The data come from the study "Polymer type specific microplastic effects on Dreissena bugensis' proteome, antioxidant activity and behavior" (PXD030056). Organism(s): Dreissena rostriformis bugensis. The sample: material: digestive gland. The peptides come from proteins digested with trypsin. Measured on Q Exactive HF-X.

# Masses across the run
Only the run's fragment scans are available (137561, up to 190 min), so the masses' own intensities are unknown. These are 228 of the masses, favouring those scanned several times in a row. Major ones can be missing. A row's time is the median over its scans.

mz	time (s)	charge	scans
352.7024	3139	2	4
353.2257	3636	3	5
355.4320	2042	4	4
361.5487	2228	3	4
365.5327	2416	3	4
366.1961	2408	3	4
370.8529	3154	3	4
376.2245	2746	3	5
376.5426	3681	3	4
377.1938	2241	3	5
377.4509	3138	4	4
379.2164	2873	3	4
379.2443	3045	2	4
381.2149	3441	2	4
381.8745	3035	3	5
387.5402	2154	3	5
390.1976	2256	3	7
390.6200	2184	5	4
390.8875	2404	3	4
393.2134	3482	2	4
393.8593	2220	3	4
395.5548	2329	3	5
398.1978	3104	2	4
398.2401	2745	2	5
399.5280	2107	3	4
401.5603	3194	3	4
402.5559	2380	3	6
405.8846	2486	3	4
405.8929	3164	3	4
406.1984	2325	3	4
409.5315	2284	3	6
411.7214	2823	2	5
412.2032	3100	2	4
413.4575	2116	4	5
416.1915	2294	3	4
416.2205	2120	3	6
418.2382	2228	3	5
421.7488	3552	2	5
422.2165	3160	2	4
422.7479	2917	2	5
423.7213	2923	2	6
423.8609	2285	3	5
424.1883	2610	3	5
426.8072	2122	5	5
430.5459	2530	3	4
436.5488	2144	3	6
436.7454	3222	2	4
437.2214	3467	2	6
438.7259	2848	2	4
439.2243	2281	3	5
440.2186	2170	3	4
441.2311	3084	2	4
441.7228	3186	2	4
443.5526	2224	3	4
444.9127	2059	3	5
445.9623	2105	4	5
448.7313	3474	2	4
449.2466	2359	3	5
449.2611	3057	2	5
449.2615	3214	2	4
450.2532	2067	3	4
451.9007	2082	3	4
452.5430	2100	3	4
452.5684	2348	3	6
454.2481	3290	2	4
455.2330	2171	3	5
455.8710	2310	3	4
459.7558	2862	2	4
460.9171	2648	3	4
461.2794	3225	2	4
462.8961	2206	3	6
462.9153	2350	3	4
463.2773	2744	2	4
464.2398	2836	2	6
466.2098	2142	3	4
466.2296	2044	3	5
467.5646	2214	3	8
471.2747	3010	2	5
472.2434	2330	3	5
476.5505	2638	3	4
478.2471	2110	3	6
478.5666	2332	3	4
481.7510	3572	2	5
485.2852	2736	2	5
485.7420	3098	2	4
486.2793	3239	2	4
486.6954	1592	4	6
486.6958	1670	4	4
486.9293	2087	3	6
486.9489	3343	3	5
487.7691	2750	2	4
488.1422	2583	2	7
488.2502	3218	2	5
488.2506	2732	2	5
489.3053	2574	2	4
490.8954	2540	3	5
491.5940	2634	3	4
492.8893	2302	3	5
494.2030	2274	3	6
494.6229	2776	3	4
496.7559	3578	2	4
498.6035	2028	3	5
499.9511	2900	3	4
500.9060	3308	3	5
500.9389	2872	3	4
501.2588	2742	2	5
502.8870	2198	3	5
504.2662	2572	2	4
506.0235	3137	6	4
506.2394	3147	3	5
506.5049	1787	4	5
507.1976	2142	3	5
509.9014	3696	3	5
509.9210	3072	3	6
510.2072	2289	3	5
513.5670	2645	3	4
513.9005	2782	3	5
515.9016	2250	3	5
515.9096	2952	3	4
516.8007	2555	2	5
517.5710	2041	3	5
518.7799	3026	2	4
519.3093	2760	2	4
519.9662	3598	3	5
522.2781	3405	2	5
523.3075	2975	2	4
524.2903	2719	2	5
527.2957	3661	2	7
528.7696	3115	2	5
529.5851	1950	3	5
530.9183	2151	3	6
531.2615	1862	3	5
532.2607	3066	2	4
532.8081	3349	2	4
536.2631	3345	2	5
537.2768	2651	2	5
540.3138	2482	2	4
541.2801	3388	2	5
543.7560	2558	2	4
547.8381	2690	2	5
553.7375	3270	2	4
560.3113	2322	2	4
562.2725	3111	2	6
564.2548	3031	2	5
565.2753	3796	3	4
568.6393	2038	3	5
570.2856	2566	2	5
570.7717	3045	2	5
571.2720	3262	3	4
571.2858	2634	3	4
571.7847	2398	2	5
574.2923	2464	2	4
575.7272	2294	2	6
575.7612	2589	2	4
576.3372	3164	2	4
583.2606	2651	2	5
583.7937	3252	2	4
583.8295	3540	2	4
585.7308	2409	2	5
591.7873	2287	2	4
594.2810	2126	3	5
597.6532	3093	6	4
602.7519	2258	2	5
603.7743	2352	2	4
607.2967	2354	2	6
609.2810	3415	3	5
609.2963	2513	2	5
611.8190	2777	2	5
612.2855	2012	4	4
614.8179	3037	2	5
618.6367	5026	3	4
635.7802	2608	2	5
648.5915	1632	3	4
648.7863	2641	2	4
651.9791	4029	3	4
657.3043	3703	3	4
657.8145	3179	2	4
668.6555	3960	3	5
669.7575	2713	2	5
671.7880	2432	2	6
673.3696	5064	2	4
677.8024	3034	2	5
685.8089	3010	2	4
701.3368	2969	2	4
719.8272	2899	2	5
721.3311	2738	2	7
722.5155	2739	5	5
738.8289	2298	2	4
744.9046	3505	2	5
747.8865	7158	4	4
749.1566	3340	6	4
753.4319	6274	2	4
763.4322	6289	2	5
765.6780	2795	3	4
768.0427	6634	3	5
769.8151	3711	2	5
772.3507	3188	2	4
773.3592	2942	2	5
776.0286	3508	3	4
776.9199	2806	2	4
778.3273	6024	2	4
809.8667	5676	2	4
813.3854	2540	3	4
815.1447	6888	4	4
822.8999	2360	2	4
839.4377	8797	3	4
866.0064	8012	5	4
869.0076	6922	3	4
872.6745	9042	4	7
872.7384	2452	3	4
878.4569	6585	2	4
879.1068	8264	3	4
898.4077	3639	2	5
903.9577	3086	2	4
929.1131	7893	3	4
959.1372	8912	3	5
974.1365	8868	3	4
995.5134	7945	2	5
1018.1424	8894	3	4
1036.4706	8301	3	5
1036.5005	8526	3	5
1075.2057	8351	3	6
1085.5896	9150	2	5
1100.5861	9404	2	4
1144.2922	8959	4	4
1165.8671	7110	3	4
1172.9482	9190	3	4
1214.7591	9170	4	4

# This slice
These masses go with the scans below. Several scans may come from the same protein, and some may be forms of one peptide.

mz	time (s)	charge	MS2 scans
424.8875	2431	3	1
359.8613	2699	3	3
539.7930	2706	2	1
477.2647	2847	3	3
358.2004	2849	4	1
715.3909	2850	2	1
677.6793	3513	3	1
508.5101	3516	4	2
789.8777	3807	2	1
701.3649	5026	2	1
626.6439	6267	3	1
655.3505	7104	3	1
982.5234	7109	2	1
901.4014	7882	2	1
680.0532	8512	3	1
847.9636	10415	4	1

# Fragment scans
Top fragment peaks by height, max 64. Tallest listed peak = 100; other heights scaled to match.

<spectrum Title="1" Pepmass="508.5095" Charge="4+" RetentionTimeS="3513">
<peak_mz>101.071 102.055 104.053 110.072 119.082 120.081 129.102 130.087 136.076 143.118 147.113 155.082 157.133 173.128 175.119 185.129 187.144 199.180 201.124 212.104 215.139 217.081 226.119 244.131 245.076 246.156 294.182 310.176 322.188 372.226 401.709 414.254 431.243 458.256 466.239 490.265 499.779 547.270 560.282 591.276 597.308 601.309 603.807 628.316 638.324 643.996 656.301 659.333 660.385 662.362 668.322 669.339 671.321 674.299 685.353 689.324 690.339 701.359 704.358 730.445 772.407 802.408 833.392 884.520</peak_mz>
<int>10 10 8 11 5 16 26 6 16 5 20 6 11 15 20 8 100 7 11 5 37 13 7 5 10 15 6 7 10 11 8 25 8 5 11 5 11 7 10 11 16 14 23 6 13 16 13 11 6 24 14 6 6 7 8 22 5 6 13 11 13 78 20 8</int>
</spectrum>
Match: TQRPNVELC[Carbamidomethyl]RDPVQYR (0.99)
Protein: Tektin (DPMN_001268, A0A9D4MGZ9, Dreissena polymorpha)
Peak assignments: 101.071 -> Q immonium, 102.055 -> E immonium, 136.076 -> Y immonium, 175.119 -> y1, 212.104 -> b2-H2O, 466.239 -> y3, 547.270 -> y8++, 597.308 -> b5, 601.309 -> y14+++, 603.807 -> y9++, 643.996 -> y15+++, 662.362 -> y5, 668.322 -> y10++

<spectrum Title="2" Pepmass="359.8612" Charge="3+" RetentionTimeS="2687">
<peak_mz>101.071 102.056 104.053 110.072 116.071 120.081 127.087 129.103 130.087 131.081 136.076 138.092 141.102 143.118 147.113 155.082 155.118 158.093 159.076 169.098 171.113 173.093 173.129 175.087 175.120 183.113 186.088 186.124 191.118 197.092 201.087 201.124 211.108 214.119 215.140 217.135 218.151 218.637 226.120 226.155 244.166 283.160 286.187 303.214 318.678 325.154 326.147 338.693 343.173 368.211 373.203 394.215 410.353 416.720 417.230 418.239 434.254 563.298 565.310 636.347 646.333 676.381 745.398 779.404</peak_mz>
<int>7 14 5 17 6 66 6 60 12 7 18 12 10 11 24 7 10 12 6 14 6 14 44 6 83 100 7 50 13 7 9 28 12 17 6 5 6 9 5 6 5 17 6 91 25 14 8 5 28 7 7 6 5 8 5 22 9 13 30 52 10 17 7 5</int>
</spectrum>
Match: EVNVAFDKR (0.99)
Protein: Tektin (DPMN_001268, A0A9D4MGZ9, Dreissena polymorpha)
Peak assignments: 102.056 -> a1, 120.081 -> F immonium, 143.118 -> VA-CO internal, 158.093 -> y1-NH3, 171.113 -> VA internal, 175.120 -> y1, 186.124 -> VN-CO internal, 201.124 -> a2, 211.108 -> b2-H2O, 214.119 -> VN internal, 283.160 -> y4++, 286.187 -> y2-NH3, 303.214 -> y2, 318.678 -> y5++, 325.154 -> b3-H2O, 368.211 -> y6++, 416.720 -> y7-NH3++, 418.239 -> y3, 565.310 -> y4, 636.347 -> y5

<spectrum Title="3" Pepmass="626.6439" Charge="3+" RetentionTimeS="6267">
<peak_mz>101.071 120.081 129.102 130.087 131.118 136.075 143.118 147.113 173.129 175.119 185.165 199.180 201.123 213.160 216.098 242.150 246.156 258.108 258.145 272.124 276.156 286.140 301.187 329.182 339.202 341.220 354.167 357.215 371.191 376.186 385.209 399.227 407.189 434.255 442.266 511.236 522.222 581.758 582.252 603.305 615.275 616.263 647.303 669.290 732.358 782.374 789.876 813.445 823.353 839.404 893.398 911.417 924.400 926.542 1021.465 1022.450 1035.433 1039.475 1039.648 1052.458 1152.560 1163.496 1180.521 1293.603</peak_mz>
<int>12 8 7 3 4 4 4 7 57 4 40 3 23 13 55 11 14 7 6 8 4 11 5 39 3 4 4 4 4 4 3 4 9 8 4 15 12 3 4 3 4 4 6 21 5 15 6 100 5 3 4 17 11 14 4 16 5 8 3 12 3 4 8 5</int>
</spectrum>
Match: SLVDGILQQTC[Carbamidomethyl]NDMRK (0.99)
Protein: Tektin (DPMN_001268, A0A9D4MGZ9, Dreissena polymorpha)
Peak assignments: 101.071 -> Q immonium, 129.102 -> y1-H2O, 130.087 -> y1-NH3, 147.113 -> y1, 173.129 -> a2, 201.123 -> b2, 272.124 -> VDG internal, 286.140 -> DGI internal, 385.209 -> LVDG internal, 399.227 -> DGIL internal, 434.255 -> y3, 581.758 -> y9-H2O++, 582.252 -> y9-NH3++, 647.303 -> y10++, 732.358 -> y12++, 789.876 -> y13++, 823.353 -> y6, 839.404 -> y14++, 924.400 -> y7, 1035.433 -> y8-NH3, 1052.458 -> y8, 1163.496 -> y9-NH3, 1180.521 -> y9, 1293.603 -> y10
Looks chimeric with: VLQEIFDMEK, charge 2, m/z 626.32; its peaks: 213.160 -> b2, 276.156 -> y2, 341.220 -> b3, 522.222 -> y4, 669.290 -> y5, 782.374 -> y6, 911.417 -> y7, 1039.475 -> y8, 1152.560 -> y9

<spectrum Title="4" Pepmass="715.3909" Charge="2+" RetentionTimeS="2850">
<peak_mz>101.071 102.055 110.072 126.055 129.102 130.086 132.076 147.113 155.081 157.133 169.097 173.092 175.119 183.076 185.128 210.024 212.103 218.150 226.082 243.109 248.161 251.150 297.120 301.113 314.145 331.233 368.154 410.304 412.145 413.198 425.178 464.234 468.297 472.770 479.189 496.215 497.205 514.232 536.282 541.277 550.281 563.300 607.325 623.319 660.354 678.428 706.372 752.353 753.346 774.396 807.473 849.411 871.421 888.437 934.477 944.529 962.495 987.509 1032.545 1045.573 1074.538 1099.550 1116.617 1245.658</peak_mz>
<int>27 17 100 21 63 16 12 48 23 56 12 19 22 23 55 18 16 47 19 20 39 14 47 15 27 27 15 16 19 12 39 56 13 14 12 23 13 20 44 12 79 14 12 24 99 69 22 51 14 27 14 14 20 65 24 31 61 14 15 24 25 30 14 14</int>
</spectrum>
Match: ALEATHEPLHIAK (0.99)
Protein: Tektin (DPMN_001268, A0A9D4MGZ9, Dreissena polymorpha)
Peak assignments: 102.055 -> E immonium, 110.072 -> H immonium, 129.102 -> y1-H2O, 130.086 -> y1-NH3, 147.113 -> y1, 155.081 -> AT-H2O internal, 157.133 -> a2, 173.092 -> AT internal, 185.128 -> b2, 218.150 -> y2, 251.150 -> LH internal, 331.233 -> y3, 368.154 -> THE internal, 468.297 -> y4, 472.770 -> y8++, 541.277 -> b10-H2O++, 550.281 -> b10++, 623.319 -> b6, 678.428 -> y6, 752.353 -> b7, 807.473 -> y7, 849.411 -> b8, 944.529 -> y8, 962.495 -> b9, 1045.573 -> y9, 1099.550 -> b10, 1116.617 -> y10, 1245.658 -> y11

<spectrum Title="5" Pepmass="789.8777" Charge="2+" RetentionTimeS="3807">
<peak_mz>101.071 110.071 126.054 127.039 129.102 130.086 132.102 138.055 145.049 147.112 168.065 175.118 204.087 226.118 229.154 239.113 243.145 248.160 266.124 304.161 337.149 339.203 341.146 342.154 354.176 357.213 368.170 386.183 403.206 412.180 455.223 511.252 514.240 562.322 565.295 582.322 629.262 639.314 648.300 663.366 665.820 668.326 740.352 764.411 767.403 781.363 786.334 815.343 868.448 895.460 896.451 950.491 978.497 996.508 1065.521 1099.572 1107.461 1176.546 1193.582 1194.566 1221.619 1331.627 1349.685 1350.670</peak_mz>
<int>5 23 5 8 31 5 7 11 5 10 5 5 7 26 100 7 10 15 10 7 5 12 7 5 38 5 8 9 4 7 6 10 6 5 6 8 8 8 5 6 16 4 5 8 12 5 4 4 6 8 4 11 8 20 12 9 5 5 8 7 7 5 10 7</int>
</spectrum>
Match: FTHQDWTTSNLTK (0.99)
Protein: Tektin (DPMN_001268, A0A9D4MGZ9, Dreissena polymorpha)
Peak assignments: 101.071 -> Q immonium, 110.071 -> H immonium, 129.102 -> y1-H2O, 130.086 -> y1-NH3, 147.112 -> y1, 248.160 -> y2, 368.170 -> b3-H2O, 386.183 -> b3, 514.240 -> b4, 562.322 -> y5, 629.262 -> b5, 663.366 -> y6, 665.820 -> y11++, 764.411 -> y7, 781.363 -> parent-NH3++, 815.343 -> b6, 950.491 -> y8, 1065.521 -> y9, 1176.546 -> y10-NH3, 1193.582 -> y10, 1331.627 -> b11

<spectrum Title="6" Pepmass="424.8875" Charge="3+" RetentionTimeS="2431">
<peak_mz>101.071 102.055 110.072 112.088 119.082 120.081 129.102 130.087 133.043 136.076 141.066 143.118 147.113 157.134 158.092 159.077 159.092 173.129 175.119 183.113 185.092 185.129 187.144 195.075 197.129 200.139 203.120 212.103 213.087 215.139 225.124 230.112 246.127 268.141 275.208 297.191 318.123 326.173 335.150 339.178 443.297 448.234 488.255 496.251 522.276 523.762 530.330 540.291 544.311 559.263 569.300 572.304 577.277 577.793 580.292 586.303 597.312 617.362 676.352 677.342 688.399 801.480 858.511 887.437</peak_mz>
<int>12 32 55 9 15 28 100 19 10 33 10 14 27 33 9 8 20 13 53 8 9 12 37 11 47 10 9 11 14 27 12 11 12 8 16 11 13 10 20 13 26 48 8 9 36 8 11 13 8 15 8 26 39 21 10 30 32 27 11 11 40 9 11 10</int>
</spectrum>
Match: TQRPNVELC[Carbamidomethyl]R (0.99)
Protein: Tektin (DPMN_001268, A0A9D4MGZ9, Dreissena polymorpha)
Peak assignments: 101.071 -> Q immonium, 102.055 -> E immonium, 112.088 -> R-NH3 immonium, 133.043 -> C(cam) immonium, 158.092 -> y1-NH3, 175.119 -> y1, 212.103 -> b2-H2O, 213.087 -> b2-NH3, 230.112 -> b2, 318.123 -> y2-NH3, 335.150 -> y2, 448.234 -> y3, 522.276 -> y8++, 559.263 -> y4-H2O, 577.277 -> y4, 577.793 -> y9-NH3++, 586.303 -> y9++, 597.312 -> b5, 676.352 -> y5, 887.437 -> y7

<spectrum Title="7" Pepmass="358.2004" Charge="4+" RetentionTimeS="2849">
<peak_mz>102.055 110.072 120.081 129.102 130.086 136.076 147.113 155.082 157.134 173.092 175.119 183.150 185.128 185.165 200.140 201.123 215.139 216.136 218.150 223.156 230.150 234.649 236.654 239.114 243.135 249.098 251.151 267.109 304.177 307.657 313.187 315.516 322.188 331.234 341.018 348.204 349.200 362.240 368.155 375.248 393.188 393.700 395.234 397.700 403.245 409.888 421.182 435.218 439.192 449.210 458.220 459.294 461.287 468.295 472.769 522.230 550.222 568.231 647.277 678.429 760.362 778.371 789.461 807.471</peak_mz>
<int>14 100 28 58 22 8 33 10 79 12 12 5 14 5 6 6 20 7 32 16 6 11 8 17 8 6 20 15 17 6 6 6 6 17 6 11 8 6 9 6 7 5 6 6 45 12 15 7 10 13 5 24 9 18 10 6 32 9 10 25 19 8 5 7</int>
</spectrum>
Same neutral mass as scan 4, at another charge and at about the same time. Shared peaks include scan 4's b2, y1, y2, y3, y4, y6, y7 and y8++.
Match: ALEATHEPLHIAK (0.99)
Protein: Tektin (DPMN_001268, A0A9D4MGZ9, Dreissena polymorpha)
Peak assignments: 102.055 -> E immonium, 110.072 -> H immonium, 129.102 -> y1-H2O, 130.086 -> y1-NH3, 147.113 -> y1, 155.082 -> AT-H2O internal, 157.134 -> a2, 173.092 -> AT internal, 185.128 -> b2, 200.140 -> y2-H2O, 201.123 -> y2-NH3, 215.139 -> LE-CO internal, 218.150 -> y2, 223.156 -> LH-CO internal, 234.649 -> y4++, 239.114 -> TH internal, 243.135 -> LE internal, 249.098 -> HE-H2O internal, 251.151 -> LH internal, 267.109 -> HE internal, 315.516 -> y8+++, 322.188 -> HIA internal, 331.234 -> y3, 348.204 -> PLH internal, 349.200 -> y9+++, 368.155 -> THE internal, 395.234 -> y7-H2O++, 439.192 -> EATH internal, 461.287 -> PLHI internal, 468.295 -> y4, 472.769 -> y8++, 678.429 -> y6, 789.461 -> y7-H2O, 807.471 -> y7

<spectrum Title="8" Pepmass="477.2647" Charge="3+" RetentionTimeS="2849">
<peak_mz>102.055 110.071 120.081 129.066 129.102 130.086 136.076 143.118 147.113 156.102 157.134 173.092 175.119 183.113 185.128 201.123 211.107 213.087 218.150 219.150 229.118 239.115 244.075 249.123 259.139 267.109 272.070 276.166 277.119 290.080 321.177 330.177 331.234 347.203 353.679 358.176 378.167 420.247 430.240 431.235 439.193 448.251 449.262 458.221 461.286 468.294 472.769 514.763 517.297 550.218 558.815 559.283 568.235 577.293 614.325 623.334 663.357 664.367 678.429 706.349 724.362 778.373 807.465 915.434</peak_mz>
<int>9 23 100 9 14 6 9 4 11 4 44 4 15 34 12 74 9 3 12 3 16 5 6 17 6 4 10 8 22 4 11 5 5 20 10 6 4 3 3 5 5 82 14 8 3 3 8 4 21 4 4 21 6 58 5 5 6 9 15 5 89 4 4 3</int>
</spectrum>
The same neutral mass as scan 7, in a different charge state and at about the same time. Recurring here: scan 7's b2, y1, y2, y3, y4, y6, y7 and y8++.
Match: ALEATHEPLHIAK (0.99)
Protein: Tektin (DPMN_001268, A0A9D4MGZ9, Dreissena polymorpha)
Peak assignments: 102.055 -> E immonium, 110.071 -> H immonium, 129.102 -> y1-H2O, 130.086 -> y1-NH3, 147.113 -> y1, 157.134 -> a2, 185.128 -> b2, 201.123 -> y2-NH3, 218.150 -> y2, 331.234 -> y3, 439.193 -> EATH internal, 461.286 -> PLHI internal, 468.294 -> y4, 472.769 -> y8++, 558.815 -> y10++, 614.325 -> y11-H2O++, 623.334 -> y11++, 678.429 -> y6, 807.465 -> y7

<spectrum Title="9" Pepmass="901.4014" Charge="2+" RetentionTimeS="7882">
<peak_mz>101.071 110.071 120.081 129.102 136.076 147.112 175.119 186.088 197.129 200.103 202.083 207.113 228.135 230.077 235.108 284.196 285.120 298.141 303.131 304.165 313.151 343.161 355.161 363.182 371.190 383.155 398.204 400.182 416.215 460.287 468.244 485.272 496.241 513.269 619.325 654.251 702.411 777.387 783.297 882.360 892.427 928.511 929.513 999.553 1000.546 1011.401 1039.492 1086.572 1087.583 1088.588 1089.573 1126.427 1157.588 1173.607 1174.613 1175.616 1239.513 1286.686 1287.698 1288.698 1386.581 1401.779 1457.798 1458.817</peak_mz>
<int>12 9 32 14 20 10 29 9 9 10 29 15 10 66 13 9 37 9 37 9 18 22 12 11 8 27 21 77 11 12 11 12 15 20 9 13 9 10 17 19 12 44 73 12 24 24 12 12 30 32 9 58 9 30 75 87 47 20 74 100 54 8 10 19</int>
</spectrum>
Match: SNTLFIDEVEC[Carbamidomethyl]MGMR (0.99)
Protein: Tektin (DPMN_001268, A0A9D4MGZ9, Dreissena polymorpha)
Peak assignments: 120.081 -> F immonium, 175.119 -> y1, 202.083 -> b2, 285.120 -> b3-H2O, 303.131 -> b3, 363.182 -> y3, 398.204 -> b4-H2O, 416.215 -> b4, 654.251 -> y5, 783.297 -> y6, 882.360 -> y7, 1011.401 -> y8, 1126.427 -> y9, 1239.513 -> y10, 1386.581 -> y11

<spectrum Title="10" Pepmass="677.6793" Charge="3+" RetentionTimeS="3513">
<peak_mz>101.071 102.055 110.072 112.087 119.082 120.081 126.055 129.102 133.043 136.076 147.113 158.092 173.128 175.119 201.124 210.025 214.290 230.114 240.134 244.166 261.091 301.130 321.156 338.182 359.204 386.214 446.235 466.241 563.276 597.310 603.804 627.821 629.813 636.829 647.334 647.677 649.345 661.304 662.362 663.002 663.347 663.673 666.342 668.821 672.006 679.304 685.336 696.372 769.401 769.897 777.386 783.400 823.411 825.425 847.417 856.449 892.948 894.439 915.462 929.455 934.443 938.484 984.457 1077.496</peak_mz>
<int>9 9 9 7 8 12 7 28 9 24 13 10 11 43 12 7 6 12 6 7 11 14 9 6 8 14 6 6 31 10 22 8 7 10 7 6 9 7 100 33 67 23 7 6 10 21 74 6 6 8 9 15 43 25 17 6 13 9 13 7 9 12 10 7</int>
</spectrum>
The same neutral mass as scan 1, at another charge and at about the same time. Recurring here: scan 1's b5, y1, y3, y5 and y9++.
Match: TQRPNVELC[Carbamidomethyl]RDPVQYR (0.99)
Protein: Tektin (DPMN_001268, A0A9D4MGZ9, Dreissena polymorpha)
Peak assignments: 101.071 -> Q immonium, 102.055 -> E immonium, 112.087 -> R-NH3 immonium, 133.043 -> C(cam) immonium, 136.076 -> Y immonium, 158.092 -> y1-NH3, 175.119 -> y1, 230.114 -> b2, 321.156 -> y2-NH3, 338.182 -> y2, 386.214 -> b3, 466.241 -> y3, 597.310 -> b5, 603.804 -> y9++, 627.821 -> b10++, 662.362 -> y5, 672.006 -> parent-NH3+++, 685.336 -> b11++, 696.372 -> b6, 777.386 -> y6, 783.400 -> b13++, 823.411 -> y13++, 825.425 -> b7, 847.417 -> b14++, 892.948 -> y14-NH3++

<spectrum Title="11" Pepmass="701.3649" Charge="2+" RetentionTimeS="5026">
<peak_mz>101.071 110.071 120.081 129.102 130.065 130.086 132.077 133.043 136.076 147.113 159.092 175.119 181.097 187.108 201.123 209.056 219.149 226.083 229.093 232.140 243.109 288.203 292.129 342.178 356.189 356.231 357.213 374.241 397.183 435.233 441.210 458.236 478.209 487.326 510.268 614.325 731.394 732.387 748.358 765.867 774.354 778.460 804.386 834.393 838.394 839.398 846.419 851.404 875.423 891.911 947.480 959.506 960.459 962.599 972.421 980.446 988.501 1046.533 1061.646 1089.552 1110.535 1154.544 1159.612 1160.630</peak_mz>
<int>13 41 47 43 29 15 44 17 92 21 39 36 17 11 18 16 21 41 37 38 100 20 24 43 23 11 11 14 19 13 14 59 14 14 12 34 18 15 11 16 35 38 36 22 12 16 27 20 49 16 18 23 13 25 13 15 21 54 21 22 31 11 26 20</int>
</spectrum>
Match: NQLSLDEDIQVK (0.99)
Protein: Tektin (DPMN_001268, A0A9D4MGZ9, Dreissena polymorpha)
Peak assignments: 101.071 -> Q immonium, 129.102 -> y1-H2O, 130.086 -> y1-NH3, 147.113 -> y1, 226.083 -> b2-NH3, 243.109 -> b2, 356.189 -> b3, 356.231 -> y3-H2O, 357.213 -> y3-NH3, 374.241 -> y3, 487.326 -> y4, 731.394 -> y6, 846.419 -> y7, 959.506 -> y8, 1046.533 -> y9, 1159.612 -> y10

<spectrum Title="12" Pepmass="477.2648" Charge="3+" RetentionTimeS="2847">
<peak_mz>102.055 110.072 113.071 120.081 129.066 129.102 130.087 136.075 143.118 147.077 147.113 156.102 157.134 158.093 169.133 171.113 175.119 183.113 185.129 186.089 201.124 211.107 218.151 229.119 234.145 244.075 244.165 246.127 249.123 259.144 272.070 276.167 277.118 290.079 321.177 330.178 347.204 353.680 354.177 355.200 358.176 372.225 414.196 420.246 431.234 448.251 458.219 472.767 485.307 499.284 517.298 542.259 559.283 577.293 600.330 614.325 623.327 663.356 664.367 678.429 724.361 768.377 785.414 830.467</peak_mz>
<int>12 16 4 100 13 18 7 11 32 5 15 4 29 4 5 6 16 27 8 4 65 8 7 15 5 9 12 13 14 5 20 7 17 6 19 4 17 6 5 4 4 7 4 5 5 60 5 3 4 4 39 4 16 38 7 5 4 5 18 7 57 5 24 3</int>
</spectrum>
The same neutral mass as scan 7, at another charge and at about the same time. Recurring here: scan 7's b2, y1, y2, y6 and y8++.
Match: ALEATHEPLHIAK (0.99)
Protein: Tektin (DPMN_001268, A0A9D4MGZ9, Dreissena polymorpha)
Peak assignments: 102.055 -> E immonium, 110.072 -> H immonium, 129.102 -> y1-H2O, 130.087 -> y1-NH3, 147.113 -> y1, 157.134 -> a2, 185.129 -> b2, 201.124 -> y2-NH3, 218.151 -> y2, 472.767 -> y8++, 614.325 -> y11-H2O++, 623.327 -> b6, 678.429 -> y6

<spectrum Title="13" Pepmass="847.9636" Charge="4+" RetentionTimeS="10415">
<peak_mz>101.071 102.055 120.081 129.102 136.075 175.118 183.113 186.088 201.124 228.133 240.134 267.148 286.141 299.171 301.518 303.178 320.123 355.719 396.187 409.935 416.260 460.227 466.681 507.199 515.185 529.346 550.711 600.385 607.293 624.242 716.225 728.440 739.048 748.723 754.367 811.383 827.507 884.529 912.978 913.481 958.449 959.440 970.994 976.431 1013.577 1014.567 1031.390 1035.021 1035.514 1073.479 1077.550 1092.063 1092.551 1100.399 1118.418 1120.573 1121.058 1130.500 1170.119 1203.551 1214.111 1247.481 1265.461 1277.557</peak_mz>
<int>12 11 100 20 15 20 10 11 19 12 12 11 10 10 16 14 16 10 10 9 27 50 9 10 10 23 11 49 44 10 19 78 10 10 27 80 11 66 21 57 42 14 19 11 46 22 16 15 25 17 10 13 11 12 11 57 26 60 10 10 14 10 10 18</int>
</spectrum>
Match: QGIDLVHDDVQKELIKEVEAIEGVQALLQR isolated at M+3 (0.85) or QGIDLVHDDVQ[Deamidated]KELIKEVEAIEGVQALLQR isolated at M+2 (0.05)
Protein: Tektin (DPMN_001268, A0A9D4MGZ9, Dreissena polymorpha)
Peak assignments under the best match: 101.071 -> a1, 102.055 -> E immonium, 175.118 -> y1, 186.088 -> b2, 286.141 -> GID internal, 299.171 -> b3, 303.178 -> y2, 396.187 -> b4-H2O, 416.260 -> y3, 529.346 -> y4, 600.385 -> y5, 728.440 -> y6, 827.507 -> y7, 884.529 -> y8, 976.431 -> b9-NH3, 1013.577 -> y9, 1092.551 -> b10, 1203.551 -> b11-NH3

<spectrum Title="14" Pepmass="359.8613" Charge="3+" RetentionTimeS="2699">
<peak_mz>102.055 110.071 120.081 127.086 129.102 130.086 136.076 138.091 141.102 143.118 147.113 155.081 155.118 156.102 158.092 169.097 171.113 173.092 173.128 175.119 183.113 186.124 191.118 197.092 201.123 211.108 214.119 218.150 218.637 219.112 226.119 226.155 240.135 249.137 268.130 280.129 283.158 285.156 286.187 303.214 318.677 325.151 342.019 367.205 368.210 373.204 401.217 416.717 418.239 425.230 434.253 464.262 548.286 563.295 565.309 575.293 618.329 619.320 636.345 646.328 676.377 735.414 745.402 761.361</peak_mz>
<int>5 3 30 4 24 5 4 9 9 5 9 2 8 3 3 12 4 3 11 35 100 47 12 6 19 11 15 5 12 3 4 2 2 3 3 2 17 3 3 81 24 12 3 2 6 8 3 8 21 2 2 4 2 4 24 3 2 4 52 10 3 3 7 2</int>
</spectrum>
The same precursor as scan 2 and at about the same time. Recurring here: that scan's y1, y2, y3, y4, y4++, y5, y5++ and y6++.
Match: EVNVAFDKR (0.99)
Protein: Tektin (DPMN_001268, A0A9D4MGZ9, Dreissena polymorpha)
Peak assignments: 102.055 -> a1, 120.081 -> F immonium, 143.118 -> VA-CO internal, 158.092 -> y1-NH3, 171.113 -> VA internal, 175.119 -> y1, 186.124 -> VN-CO internal, 191.118 -> AF-CO internal, 201.123 -> a2, 211.108 -> b2-H2O, 214.119 -> VN internal, 219.112 -> AF internal, 283.158 -> y4++, 285.156 -> NVA internal, 286.187 -> y2-NH3, 303.214 -> y2, 318.677 -> y5++, 325.151 -> b3-H2O, 368.210 -> y6++, 401.217 -> y3-NH3, 416.717 -> y7-NH3++, 418.239 -> y3, 425.230 -> y7++, 548.286 -> y4-NH3, 565.309 -> y4, 618.329 -> y5-H2O, 619.320 -> y5-NH3, 636.345 -> y5, 735.414 -> y6

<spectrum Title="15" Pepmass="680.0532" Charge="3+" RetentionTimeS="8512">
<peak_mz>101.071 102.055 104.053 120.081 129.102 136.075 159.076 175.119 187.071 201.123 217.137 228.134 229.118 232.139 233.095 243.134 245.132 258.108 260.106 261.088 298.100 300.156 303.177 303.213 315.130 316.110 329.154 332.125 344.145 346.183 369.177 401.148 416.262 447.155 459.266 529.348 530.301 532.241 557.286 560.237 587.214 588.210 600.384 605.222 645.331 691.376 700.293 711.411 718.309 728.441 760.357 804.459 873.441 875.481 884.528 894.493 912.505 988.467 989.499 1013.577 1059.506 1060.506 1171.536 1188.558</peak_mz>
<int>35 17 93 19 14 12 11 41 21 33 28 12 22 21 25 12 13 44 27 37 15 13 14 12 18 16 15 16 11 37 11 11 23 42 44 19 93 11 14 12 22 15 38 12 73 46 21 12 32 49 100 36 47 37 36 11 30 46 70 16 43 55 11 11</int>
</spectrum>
Match: ELIKEVEAIEGVQALLQR (0.99)
Protein: Tektin (DPMN_001268, A0A9D4MGZ9, Dreissena polymorpha)
Peak assignments: 101.071 -> Q immonium, 102.055 -> a1, 175.119 -> y1, 243.134 -> b2, 303.177 -> y2, 416.262 -> y3, 529.348 -> y4, 600.384 -> y5, 711.411 -> y6-NH3, 728.441 -> y6, 884.528 -> y8, 894.493 -> b8-H2O, 912.505 -> b8, 1013.577 -> y9
Looks chimeric with: MEADIAAM[Oxidation]QADLDDALNGR, charge 3, m/z 679.31; its peaks: 232.139 -> y2, 261.088 -> b2, 332.125 -> b3, 346.183 -> y3, 447.155 -> b4, 459.266 -> y4, 530.301 -> y5, 560.237 -> b5, 645.331 -> y6, 760.357 -> y7, 873.441 -> y8, 988.467 -> y9, 1059.506 -> y10

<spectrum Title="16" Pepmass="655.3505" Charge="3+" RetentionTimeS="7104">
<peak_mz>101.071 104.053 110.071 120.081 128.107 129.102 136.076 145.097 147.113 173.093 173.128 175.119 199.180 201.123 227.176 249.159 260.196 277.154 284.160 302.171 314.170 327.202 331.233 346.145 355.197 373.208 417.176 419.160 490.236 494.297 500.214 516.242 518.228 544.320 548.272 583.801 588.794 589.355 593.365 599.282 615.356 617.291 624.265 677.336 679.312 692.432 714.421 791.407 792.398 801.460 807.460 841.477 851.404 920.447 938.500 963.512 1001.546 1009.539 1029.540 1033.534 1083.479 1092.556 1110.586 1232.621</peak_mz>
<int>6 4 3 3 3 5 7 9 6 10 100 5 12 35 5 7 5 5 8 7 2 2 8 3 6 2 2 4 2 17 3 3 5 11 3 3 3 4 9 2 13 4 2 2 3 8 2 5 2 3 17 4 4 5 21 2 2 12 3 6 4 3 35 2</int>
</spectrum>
Match: LIEEVHEIE[Methyl]GSVAGLQAR (0.30)
Protein: Tektin (DPMN_001268, A0A9D4MGZ9, Dreissena polymorpha), if the peptide is right
Peak assignments: 101.071 -> Q immonium, 110.071 -> H immonium, 175.119 -> y1, 199.180 -> a2, 227.176 -> b2, 544.320 -> y5, 615.356 -> y6, 714.421 -> y7, 801.460 -> y8, 963.512 -> b8, 1001.546 -> y10, 1232.621 -> b11-H2O

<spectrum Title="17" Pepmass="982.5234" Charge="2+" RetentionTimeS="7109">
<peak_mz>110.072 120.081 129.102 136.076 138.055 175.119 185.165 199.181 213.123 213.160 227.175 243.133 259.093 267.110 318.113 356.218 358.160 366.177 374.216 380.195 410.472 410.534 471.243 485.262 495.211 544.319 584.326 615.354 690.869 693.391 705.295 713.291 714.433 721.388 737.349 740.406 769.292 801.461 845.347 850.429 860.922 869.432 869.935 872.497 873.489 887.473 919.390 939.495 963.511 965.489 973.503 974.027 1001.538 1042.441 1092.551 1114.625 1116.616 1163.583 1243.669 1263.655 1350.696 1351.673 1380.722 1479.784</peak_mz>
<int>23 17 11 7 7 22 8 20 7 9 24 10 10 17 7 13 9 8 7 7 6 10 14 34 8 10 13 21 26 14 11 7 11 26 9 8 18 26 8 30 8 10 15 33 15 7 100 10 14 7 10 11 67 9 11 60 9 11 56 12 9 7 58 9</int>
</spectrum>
Match: unidentified

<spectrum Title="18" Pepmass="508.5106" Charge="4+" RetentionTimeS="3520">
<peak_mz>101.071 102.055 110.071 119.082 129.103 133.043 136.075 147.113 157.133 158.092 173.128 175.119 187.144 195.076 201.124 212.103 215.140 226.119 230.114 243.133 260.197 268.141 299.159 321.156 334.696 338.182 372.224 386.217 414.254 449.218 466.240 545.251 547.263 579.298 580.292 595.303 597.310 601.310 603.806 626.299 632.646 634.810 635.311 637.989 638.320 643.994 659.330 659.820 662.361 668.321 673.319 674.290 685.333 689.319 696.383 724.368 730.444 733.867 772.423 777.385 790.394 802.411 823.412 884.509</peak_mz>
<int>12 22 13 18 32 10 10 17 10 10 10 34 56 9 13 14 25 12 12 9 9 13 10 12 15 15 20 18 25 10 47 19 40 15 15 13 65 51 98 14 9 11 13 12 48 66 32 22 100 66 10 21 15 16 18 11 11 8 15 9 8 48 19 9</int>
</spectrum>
Same neutral mass as scan 10, in a different charge state and at about the same time. Recurring here: scan 10's b11++, y1, y2, y3, y5, y6, y9++ and y13++.
Match: TQRPNVELC[Carbamidomethyl]RDPVQYR (0.99)
Protein: Tektin (DPMN_001268, A0A9D4MGZ9, Dreissena polymorpha)
Peak assignments: 101.071 -> Q immonium, 102.055 -> E immonium, 133.043 -> C(cam) immonium, 136.075 -> Y immonium, 158.092 -> y1-NH3, 175.119 -> y1, 212.103 -> b2-H2O, 215.140 -> EL-CO internal, 230.114 -> b2, 243.133 -> EL internal, 299.159 -> b5++, 321.156 -> y2-NH3, 338.182 -> y2, 386.217 -> b3, 449.218 -> y3-NH3, 466.240 -> y3, 545.251 -> LC[Carbamidomethyl]RD internal, 547.263 -> y8++, 579.298 -> b5-H2O, 580.292 -> b5-NH3, 597.310 -> b5, 601.310 -> y14+++, 603.806 -> y9++, 643.994 -> y15+++, 659.330 -> y10-H2O++, 659.820 -> y10-NH3++, 662.361 -> y5, 668.321 -> y10++, 685.333 -> b11++, 696.383 -> b6, 733.867 -> b12++, 777.385 -> y6, 823.412 -> y13++

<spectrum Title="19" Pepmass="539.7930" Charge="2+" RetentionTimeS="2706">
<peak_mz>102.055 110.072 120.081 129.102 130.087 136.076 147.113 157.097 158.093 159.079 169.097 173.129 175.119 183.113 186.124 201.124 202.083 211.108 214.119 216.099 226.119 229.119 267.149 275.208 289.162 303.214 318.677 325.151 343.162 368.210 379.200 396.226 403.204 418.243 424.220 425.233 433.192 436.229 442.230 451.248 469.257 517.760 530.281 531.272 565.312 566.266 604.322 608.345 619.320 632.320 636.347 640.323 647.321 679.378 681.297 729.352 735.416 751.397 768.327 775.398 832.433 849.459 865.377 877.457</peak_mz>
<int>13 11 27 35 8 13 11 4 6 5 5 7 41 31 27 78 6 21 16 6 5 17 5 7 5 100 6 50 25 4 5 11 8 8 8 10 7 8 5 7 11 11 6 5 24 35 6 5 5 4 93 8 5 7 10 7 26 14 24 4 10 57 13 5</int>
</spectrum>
Match: EVNVAFDKR isolated at M+1 (0.90)
Protein: Tektin (DPMN_001268, A0A9D4MGZ9, Dreissena polymorpha)
Peak assignments: 102.055 -> a1, 120.081 -> F immonium, 158.093 -> y1-NH3, 175.119 -> y1, 186.124 -> VN-CO internal, 201.124 -> a2, 211.108 -> b2-H2O, 214.119 -> VN internal, 229.119 -> b2, 303.214 -> y2, 318.677 -> y5++, 325.151 -> b3-H2O, 343.162 -> b3, 368.210 -> y6++, 418.243 -> y3, 424.220 -> b4-H2O, 425.233 -> y7++, 442.230 -> b4, 530.281 -> parent-H2O++, 565.312 -> y4, 619.320 -> y5-NH3, 636.347 -> y5, 735.416 -> y6, 832.433 -> y7-NH3, 849.459 -> y7

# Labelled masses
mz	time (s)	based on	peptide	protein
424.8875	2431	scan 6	TQRPNVELC[Carbamidomethyl]R	Tektin (A0A9D4MGZ9)
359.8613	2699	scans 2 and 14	EVNVAFDKR	Tektin (A0A9D4MGZ9)
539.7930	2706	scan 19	EVNVAFDKR isolated at M+1	Tektin (A0A9D4MGZ9)
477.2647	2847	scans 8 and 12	ALEATHEPLHIAK	Tektin (A0A9D4MGZ9)
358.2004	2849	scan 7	ALEATHEPLHIAK	Tektin (A0A9D4MGZ9)
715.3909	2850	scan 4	ALEATHEPLHIAK	Tektin (A0A9D4MGZ9)
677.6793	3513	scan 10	TQRPNVELC[Carbamidomethyl]RDPVQYR	Tektin (A0A9D4MGZ9)
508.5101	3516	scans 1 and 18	TQRPNVELC[Carbamidomethyl]RDPVQYR	Tektin (A0A9D4MGZ9)
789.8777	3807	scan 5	FTHQDWTTSNLTK	Tektin (A0A9D4MGZ9)
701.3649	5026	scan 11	NQLSLDEDIQVK	Tektin (A0A9D4MGZ9)
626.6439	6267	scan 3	SLVDGILQQTC[Carbamidomethyl]NDMRK	Tektin (A0A9D4MGZ9)
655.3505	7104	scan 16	LIEEVHEIE[Methyl]GSVAGLQAR (only a guess)	Tektin (A0A9D4MGZ9), if the peptide is right
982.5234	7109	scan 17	unlabelled	-
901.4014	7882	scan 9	SNTLFIDEVEC[Carbamidomethyl]MGMR	Tektin (A0A9D4MGZ9)
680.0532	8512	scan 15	ELIKEVEAIEGVQALLQR	Tektin (A0A9D4MGZ9)
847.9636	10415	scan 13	QGIDLVHDDVQKELIKEVEAIEGVQALLQR isolated at M+3	Tektin (A0A9D4MGZ9)

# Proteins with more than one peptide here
- Scans 1, 2, 3, 4, 5, 6, 7, 8, 9, 10, 11, 12, 13, 14, 15, 18 and 19: 10 peptides of Tektin (DPMN_001268, A0A9D4MGZ9, Dreissena polymorpha). These scans cover residues 11-23, 101-113, 123-152, 240-255, 259-267, 321-336 and 368-394 of its 402 residues. Scan 16 may belong here too.